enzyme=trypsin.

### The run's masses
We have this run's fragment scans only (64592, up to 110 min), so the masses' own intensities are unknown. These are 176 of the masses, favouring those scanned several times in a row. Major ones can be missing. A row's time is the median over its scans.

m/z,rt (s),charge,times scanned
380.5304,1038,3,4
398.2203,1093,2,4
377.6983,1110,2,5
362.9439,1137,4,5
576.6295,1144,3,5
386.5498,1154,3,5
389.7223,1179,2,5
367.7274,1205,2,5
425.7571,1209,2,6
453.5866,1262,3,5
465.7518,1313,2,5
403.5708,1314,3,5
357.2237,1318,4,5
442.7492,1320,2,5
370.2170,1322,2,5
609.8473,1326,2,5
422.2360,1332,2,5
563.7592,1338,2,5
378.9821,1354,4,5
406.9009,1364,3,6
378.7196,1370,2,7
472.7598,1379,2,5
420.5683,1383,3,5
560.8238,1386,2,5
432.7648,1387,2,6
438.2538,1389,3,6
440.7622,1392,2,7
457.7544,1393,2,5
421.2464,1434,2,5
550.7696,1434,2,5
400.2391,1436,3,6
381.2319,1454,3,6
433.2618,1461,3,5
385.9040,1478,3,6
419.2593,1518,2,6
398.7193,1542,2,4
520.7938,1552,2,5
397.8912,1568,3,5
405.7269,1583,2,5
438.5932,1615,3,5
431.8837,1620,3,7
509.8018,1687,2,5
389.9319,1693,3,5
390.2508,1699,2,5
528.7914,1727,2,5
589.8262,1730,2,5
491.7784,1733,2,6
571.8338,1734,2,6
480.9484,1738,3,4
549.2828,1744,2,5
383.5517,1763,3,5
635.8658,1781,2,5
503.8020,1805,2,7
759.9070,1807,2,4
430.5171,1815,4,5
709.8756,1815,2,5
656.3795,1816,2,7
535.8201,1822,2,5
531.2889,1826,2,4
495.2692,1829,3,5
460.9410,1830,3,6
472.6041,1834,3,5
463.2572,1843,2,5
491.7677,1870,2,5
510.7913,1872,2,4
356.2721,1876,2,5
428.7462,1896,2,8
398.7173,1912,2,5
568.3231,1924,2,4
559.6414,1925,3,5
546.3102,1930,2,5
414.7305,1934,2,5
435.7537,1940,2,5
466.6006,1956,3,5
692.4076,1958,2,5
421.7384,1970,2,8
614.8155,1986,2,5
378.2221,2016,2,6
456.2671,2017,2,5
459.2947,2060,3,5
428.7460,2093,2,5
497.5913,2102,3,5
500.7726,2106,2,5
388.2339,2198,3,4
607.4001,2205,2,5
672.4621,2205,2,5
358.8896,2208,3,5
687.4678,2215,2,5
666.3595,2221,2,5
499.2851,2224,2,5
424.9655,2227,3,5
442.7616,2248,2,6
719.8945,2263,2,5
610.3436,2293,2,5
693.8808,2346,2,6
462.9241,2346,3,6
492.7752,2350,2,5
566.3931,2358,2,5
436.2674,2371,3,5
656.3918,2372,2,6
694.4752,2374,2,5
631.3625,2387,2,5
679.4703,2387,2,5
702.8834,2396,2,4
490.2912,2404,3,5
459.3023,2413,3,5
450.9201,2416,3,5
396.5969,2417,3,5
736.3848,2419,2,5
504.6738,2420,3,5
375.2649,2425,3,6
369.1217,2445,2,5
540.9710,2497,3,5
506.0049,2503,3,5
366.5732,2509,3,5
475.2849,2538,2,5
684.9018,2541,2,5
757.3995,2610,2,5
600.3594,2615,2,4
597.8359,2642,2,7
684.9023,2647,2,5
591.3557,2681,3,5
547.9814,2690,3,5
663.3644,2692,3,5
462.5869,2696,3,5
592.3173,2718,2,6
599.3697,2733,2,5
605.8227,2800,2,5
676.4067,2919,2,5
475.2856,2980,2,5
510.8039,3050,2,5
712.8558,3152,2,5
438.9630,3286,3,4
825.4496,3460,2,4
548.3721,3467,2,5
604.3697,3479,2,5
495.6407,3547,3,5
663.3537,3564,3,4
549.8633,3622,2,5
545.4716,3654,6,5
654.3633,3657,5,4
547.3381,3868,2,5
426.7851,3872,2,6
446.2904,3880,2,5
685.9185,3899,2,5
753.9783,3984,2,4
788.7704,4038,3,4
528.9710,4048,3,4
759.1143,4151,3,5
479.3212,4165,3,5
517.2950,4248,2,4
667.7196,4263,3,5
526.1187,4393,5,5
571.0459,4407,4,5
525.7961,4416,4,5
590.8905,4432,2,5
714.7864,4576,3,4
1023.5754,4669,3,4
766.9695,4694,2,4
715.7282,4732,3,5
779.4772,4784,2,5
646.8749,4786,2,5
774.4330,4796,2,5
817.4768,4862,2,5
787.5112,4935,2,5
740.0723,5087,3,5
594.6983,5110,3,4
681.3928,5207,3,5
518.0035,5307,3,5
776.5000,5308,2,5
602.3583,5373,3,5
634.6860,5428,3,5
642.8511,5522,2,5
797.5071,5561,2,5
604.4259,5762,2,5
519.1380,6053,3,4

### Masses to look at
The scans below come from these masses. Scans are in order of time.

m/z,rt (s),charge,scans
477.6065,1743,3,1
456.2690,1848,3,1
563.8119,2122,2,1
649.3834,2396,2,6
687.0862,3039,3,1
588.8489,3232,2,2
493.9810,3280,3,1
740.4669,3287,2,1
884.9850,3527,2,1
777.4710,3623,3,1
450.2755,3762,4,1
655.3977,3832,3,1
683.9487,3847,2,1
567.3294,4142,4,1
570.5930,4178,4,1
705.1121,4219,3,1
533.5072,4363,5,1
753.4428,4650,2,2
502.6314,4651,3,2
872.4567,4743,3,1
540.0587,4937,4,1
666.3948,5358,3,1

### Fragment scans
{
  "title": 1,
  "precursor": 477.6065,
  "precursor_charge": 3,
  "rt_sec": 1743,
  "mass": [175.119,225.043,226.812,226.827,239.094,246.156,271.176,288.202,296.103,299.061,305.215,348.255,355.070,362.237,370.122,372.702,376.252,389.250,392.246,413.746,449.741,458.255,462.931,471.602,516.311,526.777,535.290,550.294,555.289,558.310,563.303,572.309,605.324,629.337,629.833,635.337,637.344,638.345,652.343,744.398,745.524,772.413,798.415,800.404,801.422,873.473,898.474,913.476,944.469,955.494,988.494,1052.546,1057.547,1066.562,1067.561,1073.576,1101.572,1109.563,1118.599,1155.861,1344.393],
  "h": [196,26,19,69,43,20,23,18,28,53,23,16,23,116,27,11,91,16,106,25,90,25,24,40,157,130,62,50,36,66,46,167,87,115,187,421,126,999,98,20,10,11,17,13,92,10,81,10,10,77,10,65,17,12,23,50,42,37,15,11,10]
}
Ions assigned: 175.12: y1, 288.20: y2, 389.25: y3, 605.32: y5, 458.26: y8²⁺, 535.29: y10²⁺, 362.24: b1, 516.31: b3, 413.75: b6²⁺, 572.31: b9²⁺, 271.18: y2-NH3, 744.40: y6-NH3, 372.70: y6-NH3²⁺, 801.42: y7-NH3, 898.47: y8-NH3, 449.74: y8-NH3²⁺, 955.49: y9-NH3, 1052.55: y10-NH3, 526.78: y10-NH3²⁺, 563.30: b9-H2O²⁺, 471.60: p-H2O³⁺, 305.22: whole tag
ID: (+304.21)-GPGPGRESTIR (near certain)

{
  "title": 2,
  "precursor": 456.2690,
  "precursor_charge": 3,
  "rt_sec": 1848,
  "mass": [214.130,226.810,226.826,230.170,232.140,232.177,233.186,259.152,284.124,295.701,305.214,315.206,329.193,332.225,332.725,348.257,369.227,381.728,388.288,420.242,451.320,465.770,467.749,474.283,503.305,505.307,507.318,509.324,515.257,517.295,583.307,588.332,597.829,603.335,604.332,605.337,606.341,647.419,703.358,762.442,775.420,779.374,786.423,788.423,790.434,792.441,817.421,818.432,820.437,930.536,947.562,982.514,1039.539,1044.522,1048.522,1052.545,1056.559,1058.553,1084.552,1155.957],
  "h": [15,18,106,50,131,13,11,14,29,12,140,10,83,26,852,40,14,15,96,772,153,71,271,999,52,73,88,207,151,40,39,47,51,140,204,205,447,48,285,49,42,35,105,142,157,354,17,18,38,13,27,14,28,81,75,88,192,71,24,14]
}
Ions assigned: 451.32: y1, 332.73: y3²⁺, 947.56: y6, 474.28: y6²⁺, 420.24: b1, 517.30: b2, 588.33: b3, 703.36: b4, 295.70: y2-NH3²⁺, 647.42: y3-NH3, 762.44: y4-NH3, 381.73: y4-NH3²⁺, 930.54: y6-NH3, 465.77: y6-NH3²⁺, 214.13: internal GR, 284.12: internal PAD, 305.21: whole tag
ID: (+304.21)-DPADGRK(+304.21) (likely)

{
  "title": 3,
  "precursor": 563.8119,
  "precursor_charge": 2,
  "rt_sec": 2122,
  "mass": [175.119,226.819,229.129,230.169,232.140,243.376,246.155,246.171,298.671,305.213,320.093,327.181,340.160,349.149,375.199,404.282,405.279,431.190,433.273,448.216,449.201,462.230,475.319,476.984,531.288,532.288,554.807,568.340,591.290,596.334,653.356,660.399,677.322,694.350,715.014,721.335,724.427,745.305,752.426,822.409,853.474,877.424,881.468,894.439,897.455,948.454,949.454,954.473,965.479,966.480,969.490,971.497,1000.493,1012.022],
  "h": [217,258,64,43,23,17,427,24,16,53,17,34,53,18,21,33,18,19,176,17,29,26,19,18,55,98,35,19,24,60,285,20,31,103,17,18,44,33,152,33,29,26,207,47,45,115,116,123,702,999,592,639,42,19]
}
Ions assigned: 175.12: y1, 246.16: y2, 375.20: y3, 531.29: y5, 694.35: y6, 433.27: b1, 596.33: b2, 653.36: b3, 752.43: b4, 881.47: b5, 229.13: y2-NH3, 677.32: y6-NH3, 405.28: a1, 568.34: a2, 724.43: a4, 853.47: a5, 554.81: p-H2O²⁺, 449.20: internal YGVE, 305.21: whole tag
ID: (+304.21)-QYGVEAR (near certain)

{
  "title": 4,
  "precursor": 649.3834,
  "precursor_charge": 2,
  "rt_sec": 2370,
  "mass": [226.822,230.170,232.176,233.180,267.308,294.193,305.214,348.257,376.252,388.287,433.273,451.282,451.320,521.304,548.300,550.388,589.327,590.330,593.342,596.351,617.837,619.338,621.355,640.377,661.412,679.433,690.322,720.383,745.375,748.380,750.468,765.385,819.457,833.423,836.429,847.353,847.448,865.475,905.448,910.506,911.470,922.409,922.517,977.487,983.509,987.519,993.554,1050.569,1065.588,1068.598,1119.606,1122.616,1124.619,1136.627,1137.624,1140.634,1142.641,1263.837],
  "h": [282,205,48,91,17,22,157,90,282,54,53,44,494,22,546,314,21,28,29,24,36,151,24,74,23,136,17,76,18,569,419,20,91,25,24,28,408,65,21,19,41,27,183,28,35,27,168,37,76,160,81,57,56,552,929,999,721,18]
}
Ions assigned: 451.32: y1, 550.39: y2, 679.43: y3, 750.47: y4, 922.52: y6, 376.25: b1, 433.27: b2, 548.30: b3, 619.34: b4, 748.38: b5, 847.45: b6, 348.26: a1, 720.38: a5, 819.46: a6, 640.38: p-H2O²⁺, 305.21: whole tag
ID: (+304.21)-AGDAEVK(+304.21) (near certain)

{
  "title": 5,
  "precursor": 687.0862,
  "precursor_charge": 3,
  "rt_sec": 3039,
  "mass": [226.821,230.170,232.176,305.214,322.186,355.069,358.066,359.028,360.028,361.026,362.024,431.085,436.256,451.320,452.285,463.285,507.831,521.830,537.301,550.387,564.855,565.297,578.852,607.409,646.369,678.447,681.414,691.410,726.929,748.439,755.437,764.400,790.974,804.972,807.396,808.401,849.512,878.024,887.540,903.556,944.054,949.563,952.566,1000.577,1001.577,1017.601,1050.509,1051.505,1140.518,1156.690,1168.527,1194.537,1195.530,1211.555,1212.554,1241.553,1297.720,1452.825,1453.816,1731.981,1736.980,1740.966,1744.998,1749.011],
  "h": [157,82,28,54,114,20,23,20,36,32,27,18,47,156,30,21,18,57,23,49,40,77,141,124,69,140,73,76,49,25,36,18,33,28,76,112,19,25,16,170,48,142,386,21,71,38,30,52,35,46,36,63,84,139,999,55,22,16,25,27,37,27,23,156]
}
Ions assigned: 451.32: y1, 550.39: y2, 607.41: y3, 678.45: y4, 903.56: y6, 452.29: y6²⁺, 1017.60: y7, 849.51: y10²⁺, 463.29: b2, 521.83: b4²⁺, 1156.69: b5, 578.85: b5²⁺, 691.41: b7²⁺, 726.93: b8²⁺, 755.44: b9²⁺, 804.97: b10²⁺, 1000.58: y7-NH3, 681.41: p-NH3³⁺, 305.21: whole tag
ID: (+304.21)-GTFK(+304.21)NPQAGVK(+304.21) (near certain)

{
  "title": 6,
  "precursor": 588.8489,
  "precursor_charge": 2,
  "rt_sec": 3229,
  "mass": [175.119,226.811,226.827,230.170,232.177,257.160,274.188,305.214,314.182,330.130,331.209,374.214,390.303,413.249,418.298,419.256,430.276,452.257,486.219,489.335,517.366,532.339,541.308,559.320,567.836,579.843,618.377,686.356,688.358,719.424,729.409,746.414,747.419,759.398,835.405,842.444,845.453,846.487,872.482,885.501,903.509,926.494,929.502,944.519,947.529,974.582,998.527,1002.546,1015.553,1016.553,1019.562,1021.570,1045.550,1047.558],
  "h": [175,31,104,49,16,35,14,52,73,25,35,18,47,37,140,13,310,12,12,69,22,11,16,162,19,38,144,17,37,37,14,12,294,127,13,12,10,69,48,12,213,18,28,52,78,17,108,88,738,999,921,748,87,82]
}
Ions assigned: 175.12: y1, 274.19: y2, 331.21: y3, 430.28: y4, 559.32: y5, 688.36: y6, 759.40: y7, 418.30: b1, 489.34: b2, 618.38: b3, 747.42: b4, 846.49: b5, 903.51: b6, 257.16: y2-NH3, 314.18: y3-NH3, 413.25: y4-NH3, 541.31: y5-H2O, 729.41: b4-H2O, 885.50: b6-H2O, 390.30: a1, 719.42: a4, 579.84: p-H2O²⁺, 330.13: internal AEE, 305.21: whole tag
ID: (+304.21)-LAEEVGVR (near certain)

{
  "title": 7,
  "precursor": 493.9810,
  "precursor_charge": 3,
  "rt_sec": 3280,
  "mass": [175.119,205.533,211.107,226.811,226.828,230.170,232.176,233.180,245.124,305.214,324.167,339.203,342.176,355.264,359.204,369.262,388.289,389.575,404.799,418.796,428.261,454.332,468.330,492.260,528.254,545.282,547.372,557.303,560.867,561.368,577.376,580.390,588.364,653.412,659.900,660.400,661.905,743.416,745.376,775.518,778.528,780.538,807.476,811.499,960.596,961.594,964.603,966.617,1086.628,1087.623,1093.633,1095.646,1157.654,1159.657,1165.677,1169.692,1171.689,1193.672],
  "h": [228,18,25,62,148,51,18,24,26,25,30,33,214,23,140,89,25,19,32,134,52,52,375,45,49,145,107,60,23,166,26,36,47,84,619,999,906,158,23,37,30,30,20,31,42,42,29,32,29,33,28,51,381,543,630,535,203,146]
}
Ions assigned: 175.12: y1, 359.20: y3, 545.28: y4, 743.42: y6, 369.26: b1²⁺, 418.80: b2²⁺, 468.33: b3²⁺, 561.37: b4²⁺, 653.41: b6²⁺, 245.12: y2-NH3, 342.18: y3-NH3, 528.25: y4-NH3, 305.21: whole tag
ID: (+304.21)-K(+304.21)VVWPSR (near certain)

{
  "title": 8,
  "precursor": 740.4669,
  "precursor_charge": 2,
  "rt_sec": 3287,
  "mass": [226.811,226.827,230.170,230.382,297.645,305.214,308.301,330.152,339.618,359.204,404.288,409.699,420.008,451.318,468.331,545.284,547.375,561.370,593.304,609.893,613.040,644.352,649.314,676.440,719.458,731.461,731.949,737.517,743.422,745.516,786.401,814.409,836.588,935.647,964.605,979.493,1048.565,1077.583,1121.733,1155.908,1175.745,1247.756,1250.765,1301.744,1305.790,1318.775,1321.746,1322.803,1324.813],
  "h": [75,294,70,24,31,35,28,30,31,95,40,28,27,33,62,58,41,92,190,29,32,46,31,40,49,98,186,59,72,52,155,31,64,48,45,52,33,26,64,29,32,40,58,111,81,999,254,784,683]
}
Same neutral mass as scan 7, at another charge and at about the same time. The peaks in common include that scan's b4²⁺, y3, y4 and y6.
Ions assigned: 359.20: y3, 545.28: y4, 644.35: y5, 743.42: y6, 737.52: b1, 836.59: b2, 935.65: b3, 1121.73: b4, 561.37: b4²⁺, 609.89: b5²⁺, 731.46: p-H2O²⁺, 731.95: p-NH3²⁺, 305.21: whole tag
ID: (+304.21)-K(+304.21)VVWPSR (near certain)

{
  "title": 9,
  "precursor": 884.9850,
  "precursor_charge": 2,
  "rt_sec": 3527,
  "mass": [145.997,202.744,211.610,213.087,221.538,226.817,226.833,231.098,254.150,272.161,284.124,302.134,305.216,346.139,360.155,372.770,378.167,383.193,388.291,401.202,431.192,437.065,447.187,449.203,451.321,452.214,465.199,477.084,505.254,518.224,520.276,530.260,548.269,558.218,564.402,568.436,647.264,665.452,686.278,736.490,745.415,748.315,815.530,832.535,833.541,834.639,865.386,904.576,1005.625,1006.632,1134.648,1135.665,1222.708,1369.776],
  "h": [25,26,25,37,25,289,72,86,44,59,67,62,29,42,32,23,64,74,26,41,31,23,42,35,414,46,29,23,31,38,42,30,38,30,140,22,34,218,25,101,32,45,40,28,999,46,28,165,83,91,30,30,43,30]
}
Ions assigned: 451.32: y1, 564.40: y2, 665.45: y3, 736.49: y4, 833.54: y5, 904.58: y6, 1005.63: y7, 1134.65: y8, 272.16: b3, 401.20: b4, 548.27: b5, 865.39: b8, 815.53: y5-H2O, 254.15: b3-H2O, 383.19: b4-H2O, 530.26: b5-H2O, 520.28: a5, 213.09: internal TE-H2O, 231.10: internal TE, 284.12: internal ATE-H2O, 302.13: internal ATE, 360.16: internal TEF-H2O, 378.17: internal TEF, 449.20: internal ATEF, 465.20: internal TEFS, 305.22: whole tag, 1006.63: y7+i
ID: VATEFSETAPATLK(+304.21) (near certain)

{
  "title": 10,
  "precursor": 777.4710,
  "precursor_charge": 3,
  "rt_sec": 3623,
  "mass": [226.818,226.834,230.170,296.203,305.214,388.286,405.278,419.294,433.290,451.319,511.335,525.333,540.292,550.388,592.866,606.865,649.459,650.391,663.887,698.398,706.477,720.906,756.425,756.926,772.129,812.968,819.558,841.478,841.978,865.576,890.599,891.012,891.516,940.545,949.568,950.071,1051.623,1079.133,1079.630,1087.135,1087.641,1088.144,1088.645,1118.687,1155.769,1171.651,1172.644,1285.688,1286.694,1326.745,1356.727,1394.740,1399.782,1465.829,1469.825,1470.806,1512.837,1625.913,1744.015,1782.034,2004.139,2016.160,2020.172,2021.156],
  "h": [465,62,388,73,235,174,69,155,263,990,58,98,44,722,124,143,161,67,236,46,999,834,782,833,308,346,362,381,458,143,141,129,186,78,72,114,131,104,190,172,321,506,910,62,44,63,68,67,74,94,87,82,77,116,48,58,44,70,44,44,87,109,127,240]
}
Ions assigned: 451.32: y1, 550.39: y2, 649.46: y3, 706.48: y4, 819.56: y5, 890.60: y6, 1118.69: y8, 1465.83: y11, 949.57: y12²⁺, 865.58: b2, 433.29: b2²⁺, 525.33: b4²⁺, 606.87: b5²⁺, 663.89: b6²⁺, 720.91: b7²⁺, 756.43: b8²⁺, 812.97: b9²⁺, 841.48: b10²⁺, 891.01: b11²⁺, 940.55: b12²⁺, 405.28: a1, 305.21: whole tag, 756.93: b8²⁺+i, 841.98: b10²⁺+i, 891.52: b11²⁺+i, 950.07: y12²⁺+i
ID: (+304.21)-QK(+304.21)PSYNNALGVVK(+304.21) (near certain)

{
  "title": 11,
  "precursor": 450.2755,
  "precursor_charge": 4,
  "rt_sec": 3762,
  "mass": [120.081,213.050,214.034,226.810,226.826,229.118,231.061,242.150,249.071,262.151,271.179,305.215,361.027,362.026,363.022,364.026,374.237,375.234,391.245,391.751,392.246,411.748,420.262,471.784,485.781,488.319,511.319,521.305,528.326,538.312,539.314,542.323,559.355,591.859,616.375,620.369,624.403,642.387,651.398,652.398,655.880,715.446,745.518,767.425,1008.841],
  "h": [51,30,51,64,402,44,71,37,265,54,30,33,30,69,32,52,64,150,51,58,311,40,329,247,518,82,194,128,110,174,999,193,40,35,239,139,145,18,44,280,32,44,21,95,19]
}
Ions assigned: 262.15: y2, 375.23: y3, 488.32: y4, 559.36: y5, 616.38: y6, 715.45: y7, 391.75: b4²⁺, 420.26: b5²⁺, 485.78: b6²⁺, 542.32: b7²⁺, 591.86: b8²⁺, 620.37: b9²⁺, 271.18: y5-H2O²⁺, 411.75: b5-NH3²⁺, 242.15: internal GAL, 305.22: whole tag
ID: (+304.21)-RIAHGMIVGALISR (near certain)

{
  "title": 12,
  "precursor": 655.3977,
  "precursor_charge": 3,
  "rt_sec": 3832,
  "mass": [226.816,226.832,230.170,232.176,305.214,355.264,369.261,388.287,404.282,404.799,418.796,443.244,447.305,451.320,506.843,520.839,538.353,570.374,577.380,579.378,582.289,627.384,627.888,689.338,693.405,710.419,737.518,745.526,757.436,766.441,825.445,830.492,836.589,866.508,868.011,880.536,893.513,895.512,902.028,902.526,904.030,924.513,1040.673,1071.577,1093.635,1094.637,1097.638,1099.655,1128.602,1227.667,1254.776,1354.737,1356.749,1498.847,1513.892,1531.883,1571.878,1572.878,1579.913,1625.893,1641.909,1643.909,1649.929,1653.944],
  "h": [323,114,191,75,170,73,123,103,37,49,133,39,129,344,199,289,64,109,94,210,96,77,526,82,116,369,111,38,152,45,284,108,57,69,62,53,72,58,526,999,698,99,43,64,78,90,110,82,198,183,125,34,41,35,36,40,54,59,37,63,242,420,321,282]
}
Ions assigned: 451.32: y1, 579.38: y2, 1128.60: y6, 404.28: b1, 836.59: b2, 418.80: b2²⁺, 693.41: b6²⁺, 757.44: b7²⁺, 305.21: whole tag
ID: (+304.21)-VK(+304.21)EFWSQK(+304.21) (long shot)

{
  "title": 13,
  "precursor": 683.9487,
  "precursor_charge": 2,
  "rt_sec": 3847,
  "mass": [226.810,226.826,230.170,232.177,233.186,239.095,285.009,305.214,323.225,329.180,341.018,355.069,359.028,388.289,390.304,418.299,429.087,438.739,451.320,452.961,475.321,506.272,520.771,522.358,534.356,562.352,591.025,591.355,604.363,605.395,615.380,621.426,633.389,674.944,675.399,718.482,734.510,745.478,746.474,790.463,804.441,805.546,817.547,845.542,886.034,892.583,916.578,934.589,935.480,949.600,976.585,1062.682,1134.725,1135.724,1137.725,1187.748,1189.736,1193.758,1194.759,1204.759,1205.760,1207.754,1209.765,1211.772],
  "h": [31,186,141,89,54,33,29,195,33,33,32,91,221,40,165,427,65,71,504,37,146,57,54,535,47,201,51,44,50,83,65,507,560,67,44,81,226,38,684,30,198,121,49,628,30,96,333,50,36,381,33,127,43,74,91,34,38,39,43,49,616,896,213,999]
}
Ions assigned: 451.32: y1, 522.36: y2, 621.43: y3, 734.51: y4, 805.55: y5, 892.58: y6, 949.60: y7, 418.30: b1, 475.32: b2, 562.35: b3, 633.39: b4, 746.47: b5, 845.54: b6, 916.58: b7, 615.38: b4-H2O, 390.30: a1, 534.36: a3, 605.40: a4, 718.48: a5, 817.55: a6, 674.94: p-H2O²⁺, 329.18: internal GSAI, 305.21: whole tag
ID: (+304.21)-LGSAIVAK(+304.21) (near certain)

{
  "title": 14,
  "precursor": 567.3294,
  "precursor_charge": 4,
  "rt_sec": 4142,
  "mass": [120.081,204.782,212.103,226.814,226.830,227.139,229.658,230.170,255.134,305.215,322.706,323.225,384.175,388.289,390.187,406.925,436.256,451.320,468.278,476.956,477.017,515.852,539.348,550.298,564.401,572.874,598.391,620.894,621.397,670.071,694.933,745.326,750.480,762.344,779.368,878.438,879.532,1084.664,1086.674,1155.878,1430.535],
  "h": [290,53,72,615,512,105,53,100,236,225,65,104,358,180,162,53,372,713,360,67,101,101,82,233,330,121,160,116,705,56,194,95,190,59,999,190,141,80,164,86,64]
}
Ions assigned: 451.32: y1, 598.39: y2, 515.85: y3²⁺, 572.87: y4²⁺, 621.40: y5²⁺, 694.93: y6²⁺, 436.26: b1, 550.30: b2, 779.37: b4, 878.44: b5, 762.34: b4-NH3, 212.10: internal PN, 120.08: imm F, 305.22: whole tag
ID: (+304.21)-MNNDVFPNK(+304.21)FK(+304.21) (very likely)

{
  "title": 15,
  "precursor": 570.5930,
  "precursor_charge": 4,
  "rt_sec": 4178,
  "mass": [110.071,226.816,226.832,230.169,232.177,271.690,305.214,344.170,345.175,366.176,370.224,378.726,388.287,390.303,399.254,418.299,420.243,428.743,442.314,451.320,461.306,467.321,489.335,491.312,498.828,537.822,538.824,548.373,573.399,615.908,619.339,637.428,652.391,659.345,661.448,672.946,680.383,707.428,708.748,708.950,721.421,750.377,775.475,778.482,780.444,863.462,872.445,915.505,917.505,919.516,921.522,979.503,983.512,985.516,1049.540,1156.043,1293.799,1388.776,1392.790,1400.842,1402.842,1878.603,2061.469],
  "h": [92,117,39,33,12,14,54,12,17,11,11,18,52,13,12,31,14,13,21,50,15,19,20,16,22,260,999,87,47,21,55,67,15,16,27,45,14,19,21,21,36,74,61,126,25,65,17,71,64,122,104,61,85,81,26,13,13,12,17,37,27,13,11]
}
Ions assigned: 451.32: y1, 548.37: y2, 615.91: y5²⁺, 708.95: y6²⁺, 619.34: b3, 750.38: b4, 863.46: b5, 1049.54: b6, 110.07: imm H, 305.21: whole tag
ID: (+304.21)-AENMLWHK(+304.21)LPK(+304.21) (very likely)

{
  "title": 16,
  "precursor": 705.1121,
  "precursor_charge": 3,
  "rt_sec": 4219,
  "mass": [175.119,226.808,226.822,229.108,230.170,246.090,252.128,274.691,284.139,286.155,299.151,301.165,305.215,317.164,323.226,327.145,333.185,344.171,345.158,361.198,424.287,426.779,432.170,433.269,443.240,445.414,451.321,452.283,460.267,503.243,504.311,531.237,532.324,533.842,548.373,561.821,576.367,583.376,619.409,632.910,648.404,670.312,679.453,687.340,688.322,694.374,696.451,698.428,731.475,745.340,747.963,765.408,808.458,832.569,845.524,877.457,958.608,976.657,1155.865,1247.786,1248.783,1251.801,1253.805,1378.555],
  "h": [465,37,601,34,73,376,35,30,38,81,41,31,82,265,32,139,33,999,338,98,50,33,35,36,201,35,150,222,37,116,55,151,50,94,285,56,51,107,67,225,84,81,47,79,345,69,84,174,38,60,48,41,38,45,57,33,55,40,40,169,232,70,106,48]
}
Ions assigned: 451.32: y1, 548.37: y2, 274.69: y2²⁺, 619.41: y3, 426.78: b2²⁺, 533.84: b4²⁺, 583.38: b5²⁺, 632.91: b6²⁺, 698.43: b7²⁺, 747.96: b8²⁺, 1247.79: b6-NH3, 305.22: whole tag, 1248.78: b6-NH3+i
ID: (+304.21)-K(+304.21)DITVVMVAPK(+304.21) (near certain)

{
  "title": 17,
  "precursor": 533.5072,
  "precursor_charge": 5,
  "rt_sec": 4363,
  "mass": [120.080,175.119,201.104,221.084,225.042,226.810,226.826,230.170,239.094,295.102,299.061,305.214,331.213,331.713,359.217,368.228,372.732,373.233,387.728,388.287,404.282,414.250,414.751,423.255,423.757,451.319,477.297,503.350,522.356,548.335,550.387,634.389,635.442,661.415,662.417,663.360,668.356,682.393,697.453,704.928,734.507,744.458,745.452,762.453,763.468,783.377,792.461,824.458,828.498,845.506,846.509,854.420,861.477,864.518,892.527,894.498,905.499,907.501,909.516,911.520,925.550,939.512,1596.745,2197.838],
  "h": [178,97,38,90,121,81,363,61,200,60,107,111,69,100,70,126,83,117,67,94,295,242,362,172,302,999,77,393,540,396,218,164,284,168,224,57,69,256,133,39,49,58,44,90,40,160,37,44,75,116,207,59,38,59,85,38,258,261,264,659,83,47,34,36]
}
Ions assigned: 451.32: y1, 550.39: y2, 697.45: y3, 828.50: y4, 414.75: y4²⁺, 925.55: y5, 404.28: b1, 503.35: b2, 634.39: b3, 792.46: b5, 704.93: b8²⁺, 861.48: b11-NH3²⁺, 909.52: b12-H2O²⁺, 120.08: imm F, 305.21: whole tag
ID: (+304.21)-VVMTGPSK(+304.21)DNTPMFVK(+304.21) (near certain)

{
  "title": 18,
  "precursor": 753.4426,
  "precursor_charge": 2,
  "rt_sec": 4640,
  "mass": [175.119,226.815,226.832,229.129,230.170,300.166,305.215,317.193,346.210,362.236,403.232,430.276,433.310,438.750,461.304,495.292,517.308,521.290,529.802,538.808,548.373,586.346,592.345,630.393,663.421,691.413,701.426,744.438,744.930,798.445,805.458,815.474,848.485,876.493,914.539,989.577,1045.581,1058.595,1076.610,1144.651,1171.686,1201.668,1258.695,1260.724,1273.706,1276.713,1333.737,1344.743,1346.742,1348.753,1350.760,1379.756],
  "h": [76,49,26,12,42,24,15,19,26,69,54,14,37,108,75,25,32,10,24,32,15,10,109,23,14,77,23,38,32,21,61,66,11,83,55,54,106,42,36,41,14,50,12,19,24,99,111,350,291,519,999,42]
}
Ions assigned: 175.12: y1, 317.19: y3, 430.28: y4, 517.31: y5, 630.39: y6, 701.43: y7, 815.47: y8, 914.54: y9, 1045.58: y10, 1144.65: y11, 362.24: b1, 461.30: b2, 592.35: b3, 691.41: b4, 805.46: b5, 876.49: b6, 989.58: b7, 1076.61: b8, 1260.72: b10, 229.13: y2-NH3, 300.17: y3-NH3, 798.45: y8-NH3, 1058.60: b8-H2O, 1171.69: b9-H2O, 433.31: a2, 663.42: a4, 744.44: p-H2O²⁺, 744.93: p-NH3²⁺, 305.22: whole tag
ID: (+304.21)-GVMVNALSLAAR (near certain)

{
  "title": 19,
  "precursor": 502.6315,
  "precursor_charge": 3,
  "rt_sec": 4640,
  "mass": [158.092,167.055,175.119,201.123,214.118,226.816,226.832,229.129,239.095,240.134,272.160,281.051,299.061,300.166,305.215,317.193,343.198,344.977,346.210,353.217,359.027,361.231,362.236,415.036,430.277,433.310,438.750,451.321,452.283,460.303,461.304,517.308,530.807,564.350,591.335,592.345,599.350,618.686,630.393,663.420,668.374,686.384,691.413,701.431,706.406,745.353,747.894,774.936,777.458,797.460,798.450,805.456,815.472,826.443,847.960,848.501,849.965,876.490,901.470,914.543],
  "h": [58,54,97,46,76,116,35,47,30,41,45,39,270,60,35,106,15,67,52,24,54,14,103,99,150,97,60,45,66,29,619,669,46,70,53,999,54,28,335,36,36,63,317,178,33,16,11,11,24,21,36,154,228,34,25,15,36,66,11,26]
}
The same neutral mass as scan 18, in a different charge state and at about the same time. The peaks in common include that scan's y1, y3, y4, y5, y6, y7, y8 and y9.
Ions assigned: 175.12: y1, 317.19: y3, 430.28: y4, 517.31: y5, 630.39: y6, 701.43: y7, 815.47: y8, 914.54: y9, 362.24: b1, 461.30: b2, 592.35: b3, 691.41: b4, 805.46: b5, 876.49: b6, 158.09: y1-NH3, 229.13: y2-NH3, 300.17: y3-NH3, 797.46: y8-H2O, 798.45: y8-NH3, 433.31: a2, 564.35: a3, 663.42: a4, 777.46: a5, 848.50: a6, 201.12: internal LS, 214.12: internal VN, 272.16: internal ALS, 343.20: internal SLAA, 305.22: whole tag
ID: (+304.21)-GVMVNALSLAAR (near certain)

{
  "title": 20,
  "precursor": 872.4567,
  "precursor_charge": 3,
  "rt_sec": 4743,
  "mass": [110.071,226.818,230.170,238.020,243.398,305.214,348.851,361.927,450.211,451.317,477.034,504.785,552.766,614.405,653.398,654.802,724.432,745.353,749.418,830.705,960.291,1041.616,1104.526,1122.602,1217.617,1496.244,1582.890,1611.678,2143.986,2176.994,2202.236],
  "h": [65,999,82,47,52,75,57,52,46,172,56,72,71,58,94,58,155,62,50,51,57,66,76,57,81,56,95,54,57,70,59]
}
Ions assigned: 451.32: y1, 653.40: y3, 724.43: y4, 504.79: y6²⁺, 1122.60: y7, 1104.53: b7, 1217.62: b8, 110.07: imm H, 305.21: whole tag
ID: (+304.21)-NAYSYNSLLYNHFAAMK(+304.21) (very likely)

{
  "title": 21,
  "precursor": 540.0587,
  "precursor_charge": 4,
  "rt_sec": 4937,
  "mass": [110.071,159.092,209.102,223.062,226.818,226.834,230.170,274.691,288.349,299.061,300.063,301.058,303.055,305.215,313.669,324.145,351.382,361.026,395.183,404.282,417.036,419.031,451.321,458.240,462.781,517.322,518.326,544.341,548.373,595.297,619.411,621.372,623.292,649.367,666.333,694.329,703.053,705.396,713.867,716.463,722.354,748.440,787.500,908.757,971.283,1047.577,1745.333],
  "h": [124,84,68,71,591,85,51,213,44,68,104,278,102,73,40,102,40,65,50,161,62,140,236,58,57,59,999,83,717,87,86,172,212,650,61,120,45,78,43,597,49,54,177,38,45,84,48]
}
Ions assigned: 451.32: y1, 548.37: y2, 274.69: y2²⁺, 619.41: y3, 716.46: y4, 787.50: y5, 462.78: y6²⁺, 705.40: y10²⁺, 404.28: b1, 518.33: b2, 649.37: b3, 748.44: b4, 1047.58: b7, 621.37: a3, 209.10: internal HA, 324.15: internal WH, 395.18: internal WHA, 110.07: imm H, 159.09: imm W, 305.22: whole tag
ID: (+304.21)-VNMVADLWHAPAPK(+304.21) (near certain)

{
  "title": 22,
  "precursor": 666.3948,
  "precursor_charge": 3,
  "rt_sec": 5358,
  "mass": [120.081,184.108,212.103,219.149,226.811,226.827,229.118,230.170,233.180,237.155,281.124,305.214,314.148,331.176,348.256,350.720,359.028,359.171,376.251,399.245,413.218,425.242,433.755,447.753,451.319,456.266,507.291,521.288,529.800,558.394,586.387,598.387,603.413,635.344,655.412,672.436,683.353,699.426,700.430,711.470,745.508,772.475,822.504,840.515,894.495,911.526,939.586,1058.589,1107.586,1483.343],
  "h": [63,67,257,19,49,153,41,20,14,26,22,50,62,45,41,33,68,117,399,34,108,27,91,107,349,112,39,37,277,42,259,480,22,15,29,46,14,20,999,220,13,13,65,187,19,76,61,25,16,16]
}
Ions assigned: 451.32: y1, 598.39: y2, 711.47: y3, 840.52: y4, 939.59: y5, 376.25: b1, 586.39: b3, 700.43: b4, 911.53: b6, 1058.59: b7, 822.50: y4-H2O, 894.50: b6-NH3, 348.26: a1, 558.39: a3, 672.44: a4, 184.11: internal NP-CO, 212.10: internal NP, 229.12: internal VE, 359.17: internal PNF, 683.35: internal PLNPNF, 120.08: imm F, 305.21: whole tag
ID: (+304.21)-APLNPNFVELFK(+304.21) (near certain)

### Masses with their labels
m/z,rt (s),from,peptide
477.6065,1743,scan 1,(+304.21)-GPGPGRESTIR
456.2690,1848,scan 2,(+304.21)-DPADGRK(+304.21) (uncertain)
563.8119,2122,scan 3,(+304.21)-QYGVEAR
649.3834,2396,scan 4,(+304.21)-AGDAEVK(+304.21)
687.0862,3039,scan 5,(+304.21)-GTFK(+304.21)NPQAGVK(+304.21)
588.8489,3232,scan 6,(+304.21)-LAEEVGVR
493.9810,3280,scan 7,(+304.21)-K(+304.21)VVWPSR
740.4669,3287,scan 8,(+304.21)-K(+304.21)VVWPSR
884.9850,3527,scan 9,VATEFSETAPATLK(+304.21)
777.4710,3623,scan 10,(+304.21)-QK(+304.21)PSYNNALGVVK(+304.21)
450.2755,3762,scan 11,(+304.21)-RIAHGMIVGALISR
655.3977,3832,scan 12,(+304.21)-VK(+304.21)EFWSQK(+304.21) (only a guess)
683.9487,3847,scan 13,(+304.21)-LGSAIVAK(+304.21)
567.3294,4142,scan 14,(+304.21)-MNNDVFPNK(+304.21)FK(+304.21)
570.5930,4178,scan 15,(+304.21)-AENMLWHK(+304.21)LPK(+304.21)
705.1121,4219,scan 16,(+304.21)-K(+304.21)DITVVMVAPK(+304.21)
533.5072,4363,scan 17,(+304.21)-VVMTGPSK(+304.21)DNTPMFVK(+304.21)
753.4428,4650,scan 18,(+304.21)-GVMVNALSLAAR
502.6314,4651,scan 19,(+304.21)-GVMVNALSLAAR
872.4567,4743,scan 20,(+304.21)-NAYSYNSLLYNHFAAMK(+304.21)
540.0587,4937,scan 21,(+304.21)-VNMVADLWHAPAPK(+304.21)
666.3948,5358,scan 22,(+304.21)-APLNPNFVELFK(+304.21)